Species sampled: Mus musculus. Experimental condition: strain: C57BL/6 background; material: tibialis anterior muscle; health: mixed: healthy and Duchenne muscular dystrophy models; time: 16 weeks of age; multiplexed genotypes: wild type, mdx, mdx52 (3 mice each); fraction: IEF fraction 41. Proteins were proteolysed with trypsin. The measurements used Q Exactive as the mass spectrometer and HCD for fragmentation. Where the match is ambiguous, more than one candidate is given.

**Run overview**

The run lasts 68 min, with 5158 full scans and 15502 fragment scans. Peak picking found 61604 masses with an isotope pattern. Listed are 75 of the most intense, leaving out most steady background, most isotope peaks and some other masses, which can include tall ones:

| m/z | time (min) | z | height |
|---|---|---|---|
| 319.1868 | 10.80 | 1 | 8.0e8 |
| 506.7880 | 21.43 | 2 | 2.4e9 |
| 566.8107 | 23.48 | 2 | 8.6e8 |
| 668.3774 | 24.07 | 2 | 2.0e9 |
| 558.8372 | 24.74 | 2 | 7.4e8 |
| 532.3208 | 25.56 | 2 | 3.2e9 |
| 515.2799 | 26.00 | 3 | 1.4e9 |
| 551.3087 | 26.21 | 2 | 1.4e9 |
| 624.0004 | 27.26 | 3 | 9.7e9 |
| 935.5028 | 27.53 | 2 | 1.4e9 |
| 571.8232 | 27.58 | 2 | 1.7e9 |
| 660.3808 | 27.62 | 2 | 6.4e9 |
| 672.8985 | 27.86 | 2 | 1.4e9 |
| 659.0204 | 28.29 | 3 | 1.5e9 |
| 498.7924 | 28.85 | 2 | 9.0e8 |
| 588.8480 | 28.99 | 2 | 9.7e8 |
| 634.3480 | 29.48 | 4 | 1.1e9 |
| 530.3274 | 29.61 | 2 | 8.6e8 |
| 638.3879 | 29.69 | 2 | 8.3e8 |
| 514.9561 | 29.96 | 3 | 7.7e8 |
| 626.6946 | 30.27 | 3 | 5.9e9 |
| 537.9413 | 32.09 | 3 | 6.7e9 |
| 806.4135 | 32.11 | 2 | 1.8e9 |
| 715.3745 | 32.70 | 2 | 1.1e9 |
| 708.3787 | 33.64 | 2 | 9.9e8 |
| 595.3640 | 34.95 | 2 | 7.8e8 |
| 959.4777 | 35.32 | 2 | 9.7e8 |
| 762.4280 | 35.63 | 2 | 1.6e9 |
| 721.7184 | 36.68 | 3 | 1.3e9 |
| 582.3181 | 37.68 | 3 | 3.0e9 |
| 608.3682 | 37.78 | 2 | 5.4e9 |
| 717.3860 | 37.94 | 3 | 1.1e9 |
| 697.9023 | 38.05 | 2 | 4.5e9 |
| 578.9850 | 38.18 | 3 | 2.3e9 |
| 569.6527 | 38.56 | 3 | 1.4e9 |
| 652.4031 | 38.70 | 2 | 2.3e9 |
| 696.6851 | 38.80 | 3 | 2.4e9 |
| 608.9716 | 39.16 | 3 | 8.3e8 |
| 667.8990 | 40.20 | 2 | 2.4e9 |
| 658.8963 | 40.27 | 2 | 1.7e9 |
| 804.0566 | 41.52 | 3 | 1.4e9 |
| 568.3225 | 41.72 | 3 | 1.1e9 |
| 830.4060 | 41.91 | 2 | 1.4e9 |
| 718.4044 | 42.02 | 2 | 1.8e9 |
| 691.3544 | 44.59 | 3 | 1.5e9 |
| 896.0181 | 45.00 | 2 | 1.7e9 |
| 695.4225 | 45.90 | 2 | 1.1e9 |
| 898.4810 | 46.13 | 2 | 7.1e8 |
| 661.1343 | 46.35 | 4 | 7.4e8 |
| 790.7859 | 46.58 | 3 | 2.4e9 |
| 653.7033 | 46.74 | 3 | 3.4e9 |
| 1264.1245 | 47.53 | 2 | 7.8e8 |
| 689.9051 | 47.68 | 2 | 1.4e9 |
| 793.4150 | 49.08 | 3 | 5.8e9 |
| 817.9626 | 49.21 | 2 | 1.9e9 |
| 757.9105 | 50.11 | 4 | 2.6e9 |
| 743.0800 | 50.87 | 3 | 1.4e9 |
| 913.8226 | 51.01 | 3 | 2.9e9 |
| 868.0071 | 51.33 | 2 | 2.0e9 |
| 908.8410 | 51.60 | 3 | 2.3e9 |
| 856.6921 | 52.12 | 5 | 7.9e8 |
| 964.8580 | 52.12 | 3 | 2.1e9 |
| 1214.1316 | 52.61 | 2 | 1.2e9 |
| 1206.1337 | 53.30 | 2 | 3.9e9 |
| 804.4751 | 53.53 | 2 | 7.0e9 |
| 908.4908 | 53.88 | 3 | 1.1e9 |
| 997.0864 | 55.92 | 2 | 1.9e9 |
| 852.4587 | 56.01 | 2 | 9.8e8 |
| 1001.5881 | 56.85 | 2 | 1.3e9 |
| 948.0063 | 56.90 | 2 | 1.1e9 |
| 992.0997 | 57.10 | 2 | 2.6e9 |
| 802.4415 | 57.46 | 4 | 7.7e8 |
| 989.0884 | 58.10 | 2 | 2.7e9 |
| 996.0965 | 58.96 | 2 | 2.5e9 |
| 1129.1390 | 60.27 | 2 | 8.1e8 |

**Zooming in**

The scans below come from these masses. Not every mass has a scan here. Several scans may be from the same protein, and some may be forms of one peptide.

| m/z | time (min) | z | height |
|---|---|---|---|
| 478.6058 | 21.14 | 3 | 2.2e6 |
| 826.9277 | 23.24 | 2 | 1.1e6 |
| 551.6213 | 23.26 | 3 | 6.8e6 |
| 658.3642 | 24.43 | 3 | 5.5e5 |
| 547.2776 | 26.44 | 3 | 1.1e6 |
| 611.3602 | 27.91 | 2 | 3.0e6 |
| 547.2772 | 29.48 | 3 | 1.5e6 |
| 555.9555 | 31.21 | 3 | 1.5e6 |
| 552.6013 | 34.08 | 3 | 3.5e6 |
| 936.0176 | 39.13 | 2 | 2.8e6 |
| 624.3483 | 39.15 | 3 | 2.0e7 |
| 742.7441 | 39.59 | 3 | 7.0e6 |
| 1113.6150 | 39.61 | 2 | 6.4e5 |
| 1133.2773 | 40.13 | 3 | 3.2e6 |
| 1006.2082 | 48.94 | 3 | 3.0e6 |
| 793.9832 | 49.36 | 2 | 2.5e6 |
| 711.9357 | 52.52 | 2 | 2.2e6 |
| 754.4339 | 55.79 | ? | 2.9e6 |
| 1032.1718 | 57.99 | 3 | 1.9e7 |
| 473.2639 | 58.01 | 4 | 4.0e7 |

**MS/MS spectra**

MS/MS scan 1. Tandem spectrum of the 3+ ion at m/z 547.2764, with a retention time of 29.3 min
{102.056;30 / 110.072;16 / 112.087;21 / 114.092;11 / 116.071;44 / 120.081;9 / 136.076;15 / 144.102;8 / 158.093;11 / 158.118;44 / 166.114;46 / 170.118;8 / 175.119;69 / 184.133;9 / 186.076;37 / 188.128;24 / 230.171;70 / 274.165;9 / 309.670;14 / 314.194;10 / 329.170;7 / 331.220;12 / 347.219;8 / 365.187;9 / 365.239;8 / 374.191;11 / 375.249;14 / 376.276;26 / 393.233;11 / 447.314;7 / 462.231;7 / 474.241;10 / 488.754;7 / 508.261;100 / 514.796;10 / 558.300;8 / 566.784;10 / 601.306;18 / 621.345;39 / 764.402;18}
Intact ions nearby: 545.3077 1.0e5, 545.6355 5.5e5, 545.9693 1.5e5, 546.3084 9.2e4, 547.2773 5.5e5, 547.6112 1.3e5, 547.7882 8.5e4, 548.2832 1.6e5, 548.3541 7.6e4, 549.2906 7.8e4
Explained peaks: 175.12 is y1 +R; 331.22 is y2 +R; 166.11 is y2 2+; 309.67 is y5 2+ +GTE; 374.19 is y6 2+ +E; 566.78 is y9 2+ +IE[Methyl]E; 393.23 is b1 +[TMT6plex]-Y; 508.26 is b2 +D; 621.35 is b3 +I; 764.40 is b4 +E[Methyl]; 158.09 is y1-NH3; 314.19 is y2-NH3; 601.31 is y5-NH3; 365.19 is y6-H2O 2+; 365.24 is a1; 102.06 is E immonium; 112.09 is R-NH3 immonium; 136.08 is Y immonium; 230.17 is whole tag
Likeliest peptide: [TMT6plex]-YDIE[Methyl]EEGTERR
Chance of being right: 0.85
Not ruled out: anything else, probability 0.15
Protein: Obscurin (Obscn, A2AAJ9)

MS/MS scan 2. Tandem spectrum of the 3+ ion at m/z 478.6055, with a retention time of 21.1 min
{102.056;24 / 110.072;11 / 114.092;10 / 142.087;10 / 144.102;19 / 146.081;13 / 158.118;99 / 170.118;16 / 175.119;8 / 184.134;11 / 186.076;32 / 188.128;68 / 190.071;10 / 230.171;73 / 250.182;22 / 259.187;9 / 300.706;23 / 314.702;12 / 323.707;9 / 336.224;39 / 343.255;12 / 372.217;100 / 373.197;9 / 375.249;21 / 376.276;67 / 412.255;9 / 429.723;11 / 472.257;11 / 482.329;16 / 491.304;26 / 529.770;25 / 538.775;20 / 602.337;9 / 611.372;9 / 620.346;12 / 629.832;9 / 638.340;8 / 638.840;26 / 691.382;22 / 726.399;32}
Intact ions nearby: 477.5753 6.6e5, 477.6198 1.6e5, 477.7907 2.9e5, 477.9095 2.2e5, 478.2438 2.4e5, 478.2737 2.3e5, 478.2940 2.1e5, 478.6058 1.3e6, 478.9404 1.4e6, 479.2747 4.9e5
Explained peaks: 376.28 is y1 +K[TMT6plex]; 491.30 is y2 +D; 620.35 is y3 +E; 691.38 is y4 +A; 343.26 is b1 +[TMT6plex]-I; 250.18 is b2 2+ +R; 314.70 is b3 2+ +E; 372.22 is b4 2+ +D; 472.26 is b6 2+ +AE; 529.77 is b7 2+ +D; 602.34 is y3-H2O; 482.33 is b2-NH3; 611.37 is b3-NH3; 726.40 is b4-NH3; 102.06 is E immonium; 230.17 is whole tag
Likeliest peptide: [TMT6plex]-IREDAEDK[TMT6plex]
Chance of being right: 0.99
Protein: Inactive ADP-ribosyltransferase ARH2 (Adprhl1, Q8BGK2)

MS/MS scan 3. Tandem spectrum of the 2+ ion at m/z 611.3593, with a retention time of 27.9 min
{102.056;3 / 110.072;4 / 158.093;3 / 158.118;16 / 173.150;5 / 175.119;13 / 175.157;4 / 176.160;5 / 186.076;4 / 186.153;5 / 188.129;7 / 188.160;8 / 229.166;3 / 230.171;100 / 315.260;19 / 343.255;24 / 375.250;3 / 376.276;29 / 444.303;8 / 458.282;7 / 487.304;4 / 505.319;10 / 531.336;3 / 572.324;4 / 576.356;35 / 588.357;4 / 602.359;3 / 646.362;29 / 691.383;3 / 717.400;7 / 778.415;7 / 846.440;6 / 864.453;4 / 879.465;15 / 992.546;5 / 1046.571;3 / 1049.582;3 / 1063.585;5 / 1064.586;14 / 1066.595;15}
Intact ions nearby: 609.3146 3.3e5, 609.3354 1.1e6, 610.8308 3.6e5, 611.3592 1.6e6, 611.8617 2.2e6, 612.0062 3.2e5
Explained peaks: 376.28 is y1 +K[TMT6plex]; 505.32 is y2 +E; 576.36 is y3 +A; 691.38 is y4 +D; 778.42 is y5 +S; 879.47 is y6 +T; 343.26 is b1 +[TMT6plex]-L; 444.30 is b2 +T; 531.34 is b3 +S; 646.36 is b4 +D; 717.40 is b5 +A; 846.44 is b6 +E; 487.30 is y2-H2O; 315.26 is a1; 602.36 is prec-H2O 2+; 102.06 is E immonium; 230.17 is whole tag
Likeliest peptide: [TMT6plex]-LTSDAEK[TMT6plex]
Chance of being right: 0.99
Protein: S1 RNA-binding domain-containing protein 1 (Srbd1, Q497V5) (or a close relative)

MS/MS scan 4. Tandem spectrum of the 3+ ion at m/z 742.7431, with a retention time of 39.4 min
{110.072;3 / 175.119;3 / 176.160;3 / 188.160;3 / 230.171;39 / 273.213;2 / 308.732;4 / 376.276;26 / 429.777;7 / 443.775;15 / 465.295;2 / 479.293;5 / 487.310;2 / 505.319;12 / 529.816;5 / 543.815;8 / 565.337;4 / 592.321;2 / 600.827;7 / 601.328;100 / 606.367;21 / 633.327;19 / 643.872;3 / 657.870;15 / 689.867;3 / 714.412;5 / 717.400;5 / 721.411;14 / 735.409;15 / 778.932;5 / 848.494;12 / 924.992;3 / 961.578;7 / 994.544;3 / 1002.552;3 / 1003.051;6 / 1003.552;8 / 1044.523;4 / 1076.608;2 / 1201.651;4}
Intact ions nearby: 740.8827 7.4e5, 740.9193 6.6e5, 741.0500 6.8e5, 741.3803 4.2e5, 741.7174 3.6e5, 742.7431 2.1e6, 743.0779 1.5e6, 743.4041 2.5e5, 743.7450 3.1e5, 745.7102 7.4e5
Explained peaks: 376.28 is y1 +K[TMT6plex]; 505.32 is y2 +E; 606.37 is y3 +T; 735.41 is y4 +E; 848.49 is y5 +L; 961.58 is y6 +I; 1076.61 is y7 +D; 633.33 is b7 2+; 689.87 is b8 2+ +I; 487.31 is y2-H2O; 717.40 is y4-H2O; 1201.65 is b7-CH4SO; 721.41 is prec-CH4SO 3+; 230.17 is whole tag
Likeliest peptide: [TMT6plex]-M[Oxidation]K[TMT6plex]SEAEDILETEK[TMT6plex]
Chance of being right: 0.99
Protein: Plasminogen receptor (KT) (Plgrkt, Q9D3P8)

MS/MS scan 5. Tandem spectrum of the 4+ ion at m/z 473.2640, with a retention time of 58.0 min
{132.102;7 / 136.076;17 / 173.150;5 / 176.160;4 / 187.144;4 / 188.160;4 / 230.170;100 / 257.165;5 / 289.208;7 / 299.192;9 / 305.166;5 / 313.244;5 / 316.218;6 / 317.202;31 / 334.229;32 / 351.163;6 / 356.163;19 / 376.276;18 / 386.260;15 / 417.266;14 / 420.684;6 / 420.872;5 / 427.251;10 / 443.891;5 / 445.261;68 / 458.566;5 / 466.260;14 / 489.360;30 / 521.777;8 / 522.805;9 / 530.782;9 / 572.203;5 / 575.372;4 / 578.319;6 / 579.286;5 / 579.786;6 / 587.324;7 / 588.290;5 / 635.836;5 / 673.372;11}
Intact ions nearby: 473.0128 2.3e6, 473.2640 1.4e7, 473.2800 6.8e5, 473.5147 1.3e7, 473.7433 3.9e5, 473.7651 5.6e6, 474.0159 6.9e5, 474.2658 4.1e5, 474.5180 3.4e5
Explained peaks: 132.10 is y1 +I; 489.36 is y2 +K[TMT6plex]; 317.20 is b1 +[TMT6plex]-S; 445.26 is b2 +Q; 427.25 is b2-H2O; 289.21 is a1; 417.27 is a2; 136.08 is Y immonium; 230.17 is whole tag
Likeliest peptide: [TMT6plex]-SQIDELYATIK[TMT6plex]I with a calcium ion in place of two protons (+37.947 Da) (unlocalised)
Chance of being right: 0.40
Not ruled out: anything else, probability 0.60
Protein: Long-chain-fatty-acid--CoA ligase 1 (Acsl1, P41216), if the peptide is right

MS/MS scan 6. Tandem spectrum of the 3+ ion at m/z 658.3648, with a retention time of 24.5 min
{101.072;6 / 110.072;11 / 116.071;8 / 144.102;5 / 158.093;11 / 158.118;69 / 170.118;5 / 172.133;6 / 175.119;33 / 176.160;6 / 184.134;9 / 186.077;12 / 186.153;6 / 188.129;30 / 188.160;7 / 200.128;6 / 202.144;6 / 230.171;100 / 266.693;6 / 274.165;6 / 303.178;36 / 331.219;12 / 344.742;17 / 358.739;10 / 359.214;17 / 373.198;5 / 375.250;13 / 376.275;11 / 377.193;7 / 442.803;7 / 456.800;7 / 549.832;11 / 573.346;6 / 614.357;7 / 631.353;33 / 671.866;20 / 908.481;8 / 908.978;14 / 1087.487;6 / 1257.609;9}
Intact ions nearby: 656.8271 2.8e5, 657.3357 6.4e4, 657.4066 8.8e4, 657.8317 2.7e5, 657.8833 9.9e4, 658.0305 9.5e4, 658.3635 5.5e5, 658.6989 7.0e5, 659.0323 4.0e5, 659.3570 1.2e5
Explained peaks: 175.12 is y1 +R; 631.35 is y5; 1257.61 is y11; 359.21 is b1 +[TMT6plex]-E; 358.74 is b2 2+ +K[TMT6plex]; 456.80 is b4 2+ +PV; 549.83 is b6 2+ +GE; 614.36 is b7 2+ +E; 671.87 is b8 2+ +D; 158.09 is y1-NH3; 331.22 is a1; 101.07 is Q immonium; 230.17 is whole tag
Likeliest peptide: [TMT6plex]-EK[TMT6plex]PVGEEDSQQLR
Chance of being right: 0.99
Protein: Cardiomyopathy-associated protein 5 (Cmya5, Q70KF4)

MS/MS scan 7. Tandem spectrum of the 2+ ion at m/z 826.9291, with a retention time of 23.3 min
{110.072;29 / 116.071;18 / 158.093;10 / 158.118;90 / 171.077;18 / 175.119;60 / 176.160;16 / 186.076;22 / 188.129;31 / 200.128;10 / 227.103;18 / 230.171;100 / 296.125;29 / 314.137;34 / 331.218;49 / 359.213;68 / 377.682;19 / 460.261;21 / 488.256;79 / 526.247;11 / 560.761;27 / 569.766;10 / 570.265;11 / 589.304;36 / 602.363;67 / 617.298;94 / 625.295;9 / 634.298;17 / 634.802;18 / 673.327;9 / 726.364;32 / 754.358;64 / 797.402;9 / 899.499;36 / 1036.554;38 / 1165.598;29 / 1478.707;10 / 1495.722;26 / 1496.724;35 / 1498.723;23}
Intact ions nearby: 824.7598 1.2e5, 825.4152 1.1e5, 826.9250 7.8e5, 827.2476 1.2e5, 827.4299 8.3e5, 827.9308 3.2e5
Explained peaks: 175.12 is y1 +R; 602.36 is y5; 899.50 is y8 +APE; 1036.55 is y9 +H; 1165.60 is y10 +E; 359.21 is b1 +[TMT6plex]-E; 488.26 is b2 +E; 617.30 is b3 +E; 754.36 is b4 +H; 526.25 is b7 2+ +APE; 569.77 is b8 2+ +S; 158.09 is y1-NH3; 560.76 is b8-H2O 2+; 331.22 is a1; 460.26 is a2; 589.30 is a3; 726.36 is a4; 227.10 is internal PE; 296.13 is internal PES-H2O; 314.14 is internal PES; 110.07 is H immonium; 230.17 is whole tag; 570.27 is b8 2+ iso1
Likeliest peptide: [TMT6plex]-EEEHAPESIVQR
Chance of being right: 0.98
Protein: a variant or close relative of Cardiomyopathy-associated protein 5 (Cmya5, Q70KF4)

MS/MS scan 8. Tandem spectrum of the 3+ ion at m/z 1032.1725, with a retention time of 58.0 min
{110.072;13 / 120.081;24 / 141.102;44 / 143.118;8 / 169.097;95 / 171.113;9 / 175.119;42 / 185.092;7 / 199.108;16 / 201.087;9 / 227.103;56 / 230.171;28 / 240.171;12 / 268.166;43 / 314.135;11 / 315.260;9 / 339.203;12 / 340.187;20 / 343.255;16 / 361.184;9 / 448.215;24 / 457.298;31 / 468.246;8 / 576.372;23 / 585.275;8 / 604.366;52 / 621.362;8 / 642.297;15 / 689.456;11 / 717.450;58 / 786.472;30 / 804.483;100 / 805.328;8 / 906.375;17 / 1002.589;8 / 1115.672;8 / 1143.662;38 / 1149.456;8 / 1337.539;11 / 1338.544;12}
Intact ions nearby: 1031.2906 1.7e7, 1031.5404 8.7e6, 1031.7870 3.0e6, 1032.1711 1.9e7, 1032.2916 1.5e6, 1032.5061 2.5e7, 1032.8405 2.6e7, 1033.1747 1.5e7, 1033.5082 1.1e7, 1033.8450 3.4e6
Explained peaks: 175.12 is y1 +R; 361.18 is y3 +AD; 448.22 is y4 +S; 585.28 is y5 +H; 642.30 is y6 +G; 805.33 is y7 +M[Dioxidation]; 906.38 is y8 +T; 1149.46 is y10 +NE; 1337.54 is y12 +ST; 343.26 is b1 +[TMT6plex]-L; 457.30 is b2 +N; 604.37 is b3 +F; 717.45 is b4 +L; 804.48 is b5 +S; 1143.66 is b8 +PEL; 786.47 is b5-H2O; 315.26 is a1; 576.37 is a3; 689.46 is a4; 1115.67 is a8; 141.10 is internal PA-CO; 143.12 is internal AV-CO; 169.10 is internal PA; 171.11 is internal AV; 185.09 is internal SP; 199.11 is internal PE-CO; 201.09 is internal AE; 227.10 is internal PE; 268.17 is internal PAV; 314.14 is internal SPE; 339.20 is internal PAVA; 340.19 is internal PEL; 468.25 is internal PAVAE; 110.07 is H immonium; 120.08 is F immonium; 230.17 is whole tag; 1338.54 is y12 iso1
Likeliest peptide: [TMT6plex]-LNFLSPELPAVAEFSTNETM[Dioxidation]GHSADR
Chance of being right: 0.90
Protein: Trifunctional enzyme subunit beta, mitochondrial (Hadhb, Q99JY0)

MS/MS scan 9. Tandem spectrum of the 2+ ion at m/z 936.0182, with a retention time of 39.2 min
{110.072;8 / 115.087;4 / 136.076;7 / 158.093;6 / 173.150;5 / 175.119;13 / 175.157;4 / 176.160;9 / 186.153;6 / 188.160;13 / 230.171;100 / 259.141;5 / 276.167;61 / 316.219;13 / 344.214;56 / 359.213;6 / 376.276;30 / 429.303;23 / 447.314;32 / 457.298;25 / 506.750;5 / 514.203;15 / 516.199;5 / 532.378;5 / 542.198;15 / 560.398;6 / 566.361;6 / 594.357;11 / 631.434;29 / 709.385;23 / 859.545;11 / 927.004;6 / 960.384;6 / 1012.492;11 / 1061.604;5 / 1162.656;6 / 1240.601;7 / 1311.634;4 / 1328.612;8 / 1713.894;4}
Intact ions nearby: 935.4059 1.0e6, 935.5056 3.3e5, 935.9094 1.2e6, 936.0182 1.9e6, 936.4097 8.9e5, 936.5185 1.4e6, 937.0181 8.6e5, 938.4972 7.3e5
Explained peaks: 376.28 is y1 +K[TMT6plex]; 447.31 is y2 +A; 560.40 is y3 +I; 631.43 is y4 +A; 859.55 is y6 +LD; 1061.60 is y8 +SD; 1162.66 is y9 +T; 344.21 is b1 +[TMT6plex]-N; 457.30 is b2 +I; 594.36 is b3 +H; 709.39 is b4 +D; 1012.49 is b7 +TSD; 506.75 is b7 2+; 1240.60 is b9 +LD; 1311.63 is b10 +A; 316.22 is a1; 429.30 is a2; 566.36 is a3; 110.07 is H immonium; 230.17 is whole tag
Likeliest peptide: [TMT6plex]-NIHDTSDLDAIAK[TMT6plex]
Chance of being right: 0.99
Protein: Constitutive coactivator of PPAR-gamma-like protein 1 (FAM120A, Q6A0A9)

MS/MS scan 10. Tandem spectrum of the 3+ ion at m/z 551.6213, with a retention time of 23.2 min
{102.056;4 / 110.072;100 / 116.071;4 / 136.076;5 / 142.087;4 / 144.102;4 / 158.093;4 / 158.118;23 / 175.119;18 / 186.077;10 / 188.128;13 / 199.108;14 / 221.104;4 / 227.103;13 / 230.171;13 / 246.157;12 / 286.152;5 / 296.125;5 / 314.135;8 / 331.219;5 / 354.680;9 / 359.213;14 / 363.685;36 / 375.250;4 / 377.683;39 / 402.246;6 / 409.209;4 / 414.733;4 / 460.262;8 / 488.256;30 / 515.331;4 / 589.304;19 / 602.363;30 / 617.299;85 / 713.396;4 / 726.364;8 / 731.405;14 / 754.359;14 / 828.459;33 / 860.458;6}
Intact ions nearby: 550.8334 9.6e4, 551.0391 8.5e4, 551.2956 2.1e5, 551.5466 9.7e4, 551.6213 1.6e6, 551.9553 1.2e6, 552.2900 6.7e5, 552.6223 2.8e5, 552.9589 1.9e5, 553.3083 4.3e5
The same neutral mass as scan 7, in a different charge state and at about the same time. Recurring here: that scan's b1, b2, b3, b4, y1 and y5.
Explained peaks: 175.12 is y1 +R; 402.25 is y3 +VQ; 515.33 is y4 +I; 602.36 is y5 +S; 731.41 is y6 +E; 828.46 is y7 +P; 414.73 is y7 2+; 359.21 is b1 +[TMT6plex]-E; 488.26 is b2 +E; 617.30 is b3 +E; 754.36 is b4 +H; 377.68 is b4 2+; 158.09 is y1-NH3; 286.15 is y2-NH3; 713.40 is y6-H2O; 331.22 is a1; 460.26 is a2; 589.30 is a3; 726.36 is a4; 199.11 is internal PE-CO; 227.10 is internal PE; 296.13 is internal PES-H2O; 314.14 is internal PES; 102.06 is E immonium; 110.07 is H immonium; 230.17 is whole tag
Likeliest peptide: [TMT6plex]-EEEHAPESIVQR
Chance of being right: 0.99
Protein: a variant or close relative of Cardiomyopathy-associated protein 5 (Cmya5, Q70KF4)

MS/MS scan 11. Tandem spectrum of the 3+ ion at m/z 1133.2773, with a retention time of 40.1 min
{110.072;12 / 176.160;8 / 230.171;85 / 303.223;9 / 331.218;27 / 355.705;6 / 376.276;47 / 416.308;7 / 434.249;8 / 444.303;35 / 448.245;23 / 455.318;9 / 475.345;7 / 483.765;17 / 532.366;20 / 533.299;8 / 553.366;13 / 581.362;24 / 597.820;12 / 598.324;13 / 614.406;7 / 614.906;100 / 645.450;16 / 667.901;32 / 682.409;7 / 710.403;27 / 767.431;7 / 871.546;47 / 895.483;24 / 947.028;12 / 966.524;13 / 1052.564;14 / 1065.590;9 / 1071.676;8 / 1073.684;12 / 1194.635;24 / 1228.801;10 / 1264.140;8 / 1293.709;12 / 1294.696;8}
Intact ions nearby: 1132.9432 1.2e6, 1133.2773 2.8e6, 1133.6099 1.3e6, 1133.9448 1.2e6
Explained peaks: 376.28 is y1 +K[TMT6plex]; 475.35 is y2 +V; 532.37 is y3 +G; 645.45 is y4 +L; 871.55 is y6 +PE; 1228.80 is y7 +K[TMT6plex]; 614.91 is y7 2+; 1052.56 is y16 2+; 331.22 is b1 +[TMT6plex]-T; 444.30 is b2 +L; 581.36 is b3 +H; 710.40 is b4 +E; 355.71 is b4 2+; 767.43 is b5 +G; 895.48 is b6 +Q; 448.25 is b6 2+; 966.52 is b7 +A; 483.77 is b7 2+; 1065.59 is b8 +V; 533.30 is b8 2+; 1194.64 is b9 +E; 597.82 is b9 2+; 1293.71 is b10 +V; 303.22 is a1; 416.31 is a2; 553.37 is a3; 682.41 is a4; 455.32 is internal K[TMT6plex]P; 110.07 is H immonium; 230.17 is whole tag; 598.32 is b9 2+ iso1
Likeliest peptide: [TMT6plex]-TLHEGQAVEVPDESSSSADK[TMT6plex]PELGVK[TMT6plex] at M+1
Chance of being right: 0.99
Protein: Cardiomyopathy-associated protein 5 (Cmya5, Q70KF4)

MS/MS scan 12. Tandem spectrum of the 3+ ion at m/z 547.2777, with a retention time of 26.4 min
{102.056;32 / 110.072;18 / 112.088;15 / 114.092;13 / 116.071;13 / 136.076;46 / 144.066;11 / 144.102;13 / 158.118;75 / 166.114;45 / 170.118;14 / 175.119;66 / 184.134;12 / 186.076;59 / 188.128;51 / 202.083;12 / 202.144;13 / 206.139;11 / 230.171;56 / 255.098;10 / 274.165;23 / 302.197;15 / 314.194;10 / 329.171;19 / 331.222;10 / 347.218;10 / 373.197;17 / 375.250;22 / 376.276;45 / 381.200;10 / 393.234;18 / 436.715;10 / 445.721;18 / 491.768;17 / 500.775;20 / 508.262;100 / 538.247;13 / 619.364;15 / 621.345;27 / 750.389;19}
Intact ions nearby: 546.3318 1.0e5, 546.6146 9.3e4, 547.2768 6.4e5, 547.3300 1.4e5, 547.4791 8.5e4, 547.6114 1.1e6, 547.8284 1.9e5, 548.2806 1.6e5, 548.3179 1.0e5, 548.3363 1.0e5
Explained peaks: 175.12 is y1 +R; 331.22 is y2 +R; 166.11 is y2 2+; 381.20 is y6 2+; 445.72 is y7 2+ +E; 393.23 is b1 +[TMT6plex]-Y; 508.26 is b2 +D; 621.35 is b3 +I; 750.39 is b4 +E; 314.19 is y2-NH3; 436.72 is y7-H2O 2+; 102.06 is E immonium; 112.09 is R-NH3 immonium; 136.08 is Y immonium; 230.17 is whole tag
Likeliest peptide: [TMT6plex]-YDIEEEGTE[Methyl]RR
Chance of being right: 0.40
Not ruled out: [TMT6plex]-YDIEEE[Methyl]GTERR, probability 0.40; [TMT6plex]-YDIEE[Methyl]EGTERR, probability 0.05
Too few site-determining ions to place the modification firmly.
Protein: Obscurin (Obscn, A2AAJ9)

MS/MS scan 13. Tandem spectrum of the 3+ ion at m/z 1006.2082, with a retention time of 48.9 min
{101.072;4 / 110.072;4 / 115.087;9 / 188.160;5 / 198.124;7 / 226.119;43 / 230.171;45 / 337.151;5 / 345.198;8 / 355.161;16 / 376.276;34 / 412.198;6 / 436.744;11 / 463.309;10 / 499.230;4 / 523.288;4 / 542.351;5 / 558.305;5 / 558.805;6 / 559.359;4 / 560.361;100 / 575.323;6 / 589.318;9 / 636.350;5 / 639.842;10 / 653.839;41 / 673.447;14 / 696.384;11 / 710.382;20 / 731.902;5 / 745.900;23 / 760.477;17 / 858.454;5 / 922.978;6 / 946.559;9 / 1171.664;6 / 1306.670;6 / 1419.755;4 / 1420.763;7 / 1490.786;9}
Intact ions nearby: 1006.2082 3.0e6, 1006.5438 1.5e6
Explained peaks: 376.28 is y1 +K[TMT6plex]; 463.31 is y2 +S; 560.36 is y3 +P; 673.45 is y4 +L; 760.48 is y5 +S; 946.56 is y6 +W; 1171.66 is y8 +PQ; 345.20 is b1 +[TMT6plex]-D; 589.32 is b6 2+; 1306.67 is b7 +E; 653.84 is b7 2+; 1419.76 is b8 +L; 710.38 is b8 2+; 1490.79 is b9 +A; 745.90 is b9 2+; 858.45 is b11 2+ +PQ; 922.98 is b12 2+ +E; 542.35 is y3-H2O; 198.12 is internal PQ-CO; 226.12 is internal PQ; 337.15 is internal PQE-H2O; 355.16 is internal PQE; 412.20 is internal PQW; 499.23 is internal PQWS; 101.07 is Q immonium; 230.17 is whole tag; 1420.76 is b8 iso1
Likeliest peptide: [TMT6plex]-DSMQK[TMT6plex]EELAPQEPQWSLPSK[TMT6plex] at M+1
Chance of being right: 0.99
Protein: MAP7 domain-containing protein 1 (Map7d1, A2AJI0)

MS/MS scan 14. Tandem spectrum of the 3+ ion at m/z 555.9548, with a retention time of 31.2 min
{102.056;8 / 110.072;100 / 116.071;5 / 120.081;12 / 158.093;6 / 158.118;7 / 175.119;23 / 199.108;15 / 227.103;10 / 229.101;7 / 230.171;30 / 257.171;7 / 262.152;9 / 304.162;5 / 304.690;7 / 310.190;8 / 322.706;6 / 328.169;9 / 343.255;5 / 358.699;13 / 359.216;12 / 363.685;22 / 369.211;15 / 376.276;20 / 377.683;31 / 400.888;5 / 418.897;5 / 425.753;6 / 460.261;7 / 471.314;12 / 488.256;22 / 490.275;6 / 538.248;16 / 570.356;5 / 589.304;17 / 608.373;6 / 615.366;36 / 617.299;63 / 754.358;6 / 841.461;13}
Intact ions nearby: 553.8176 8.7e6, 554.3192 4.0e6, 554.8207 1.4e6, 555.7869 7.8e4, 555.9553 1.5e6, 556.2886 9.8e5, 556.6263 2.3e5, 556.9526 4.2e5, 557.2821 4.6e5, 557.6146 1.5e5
Explained peaks: 175.12 is y1 +R; 615.37 is y5; 841.46 is y7 +PE; 359.22 is b1 +[TMT6plex]-E; 488.26 is b2 +E; 617.30 is b3 +E; 754.36 is b4 +H; 377.68 is b4 2+; 158.09 is y1-NH3; 460.26 is a2; 589.30 is a3; 199.11 is internal PE-CO; 227.10 is internal PE; 229.10 is internal PM; 328.17 is internal PMV; 102.06 is E immonium; 110.07 is H immonium; 230.17 is whole tag
Likeliest peptide: [TMT6plex]-EEEHAPEPMVLR
Chance of being right: 0.99
Protein: Cardiomyopathy-associated protein 5 (Cmya5, Q70KF4)

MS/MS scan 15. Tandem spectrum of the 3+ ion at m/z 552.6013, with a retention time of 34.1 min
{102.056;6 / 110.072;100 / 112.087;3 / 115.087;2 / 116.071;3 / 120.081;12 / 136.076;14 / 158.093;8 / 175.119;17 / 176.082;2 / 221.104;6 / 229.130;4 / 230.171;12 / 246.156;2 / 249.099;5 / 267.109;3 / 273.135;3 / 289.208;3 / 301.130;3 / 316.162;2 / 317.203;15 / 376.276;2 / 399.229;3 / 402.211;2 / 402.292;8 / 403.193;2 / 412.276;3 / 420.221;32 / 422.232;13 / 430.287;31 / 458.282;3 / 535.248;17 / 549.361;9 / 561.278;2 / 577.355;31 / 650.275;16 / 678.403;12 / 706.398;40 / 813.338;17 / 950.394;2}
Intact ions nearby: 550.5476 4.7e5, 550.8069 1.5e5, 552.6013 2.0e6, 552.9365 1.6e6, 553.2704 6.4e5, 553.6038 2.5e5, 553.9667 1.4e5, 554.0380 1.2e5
Explained peaks: 175.12 is y1 +R; 246.16 is y2 +A; 420.22 is y4 +SS; 535.25 is y5 +D; 650.28 is y6 +D; 813.34 is y7 +Y; 950.39 is y8 +H; 317.20 is b1 +[TMT6plex]-S; 430.29 is b2 +L; 577.36 is b3 +F; 706.40 is b4 +E; 422.23 is b5 2+ +H; 561.28 is b7 2+ +YD; 158.09 is y1-NH3; 229.13 is y2-NH3; 316.16 is y3-NH3; 402.21 is y4-H2O; 403.19 is y4-NH3; 412.28 is b2-H2O; 289.21 is a1; 402.29 is a2; 549.36 is a3; 678.40 is a4; 249.10 is internal EH-H2O; 267.11 is internal EH; 273.14 is internal HY-CO; 301.13 is internal HY; 102.06 is E immonium; 110.07 is H immonium; 112.09 is R-NH3 immonium; 120.08 is F immonium; 136.08 is Y immonium; 230.17 is whole tag
Likeliest peptide: [TMT6plex]-SLFEHYDDSSAR
Chance of being right: 0.99
Protein: Cardiomyopathy-associated protein 5 (Cmya5, Q70KF4)

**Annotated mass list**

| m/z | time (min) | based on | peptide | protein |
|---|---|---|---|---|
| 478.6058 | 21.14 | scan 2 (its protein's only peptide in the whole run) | [TMT6plex]-IREDAEDK[TMT6plex] | Adprhl1 (rests on one peptide) |
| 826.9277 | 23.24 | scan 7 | [TMT6plex]-EEEHAPESIVQR | a variant or close relative of Cmya5 |
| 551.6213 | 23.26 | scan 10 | [TMT6plex]-EEEHAPESIVQR | a variant or close relative of Cmya5 |
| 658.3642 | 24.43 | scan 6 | [TMT6plex]-EK[TMT6plex]PVGEEDSQQLR | Cmya5 |
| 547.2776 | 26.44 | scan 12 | [TMT6plex]-YDIEEEGTE[Methyl]RR (site uncertain) | Obscn |
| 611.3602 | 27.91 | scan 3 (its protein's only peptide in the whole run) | [TMT6plex]-LTSDAEK[TMT6plex] | Srbd1 (or a close relative) (rests on one peptide) |
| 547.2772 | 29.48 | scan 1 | [TMT6plex]-YDIE[Methyl]EEGTERR | Obscn |
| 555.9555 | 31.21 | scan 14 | [TMT6plex]-EEEHAPEPMVLR | Cmya5 |
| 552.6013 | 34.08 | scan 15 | [TMT6plex]-SLFEHYDDSSAR | Cmya5 |
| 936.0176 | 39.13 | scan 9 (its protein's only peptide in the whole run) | [TMT6plex]-NIHDTSDLDAIAK[TMT6plex] | FAM120A (rests on one peptide) |
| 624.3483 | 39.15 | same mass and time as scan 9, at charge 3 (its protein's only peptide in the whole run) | [TMT6plex]-NIHDTSDLDAIAK[TMT6plex] | FAM120A (rests on one peptide) |
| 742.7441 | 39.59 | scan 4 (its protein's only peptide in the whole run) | [TMT6plex]-M[Oxidation]K[TMT6plex]SEAEDILETEK[TMT6plex] | Plgrkt (rests on one peptide) |
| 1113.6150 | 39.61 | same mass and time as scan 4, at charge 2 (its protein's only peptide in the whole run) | [TMT6plex]-M[Oxidation]K[TMT6plex]SEAEDILETEK[TMT6plex] | Plgrkt (rests on one peptide) |
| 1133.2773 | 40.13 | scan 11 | [TMT6plex]-TLHEGQAVEVPDESSSSADK[TMT6plex]PELGVK[TMT6plex] at M+1 | Cmya5 |
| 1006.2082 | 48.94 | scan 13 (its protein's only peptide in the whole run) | [TMT6plex]-DSMQK[TMT6plex]EELAPQEPQWSLPSK[TMT6plex] at M+1 | Map7d1 (rests on one peptide) |
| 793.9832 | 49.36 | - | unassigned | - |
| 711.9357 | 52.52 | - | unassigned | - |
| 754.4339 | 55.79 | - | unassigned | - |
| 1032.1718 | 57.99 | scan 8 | [TMT6plex]-LNFLSPELPAVAEFSTNETM[Dioxidation]GHSADR | Hadhb |
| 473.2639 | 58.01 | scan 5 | [TMT6plex]-SQIDELYATIK[TMT6plex]I, carrying a calcium ion in place of two protons (+37.947 Da) at an undetermined site (only a guess) | Acsl1, if the peptide is right |

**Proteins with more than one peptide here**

- Scans 6, 7, 10, 11, 14 and 15: 5 peptides of Cardiomyopathy-associated protein 5 (Cmya5, Q70KF4) or of its close relatives.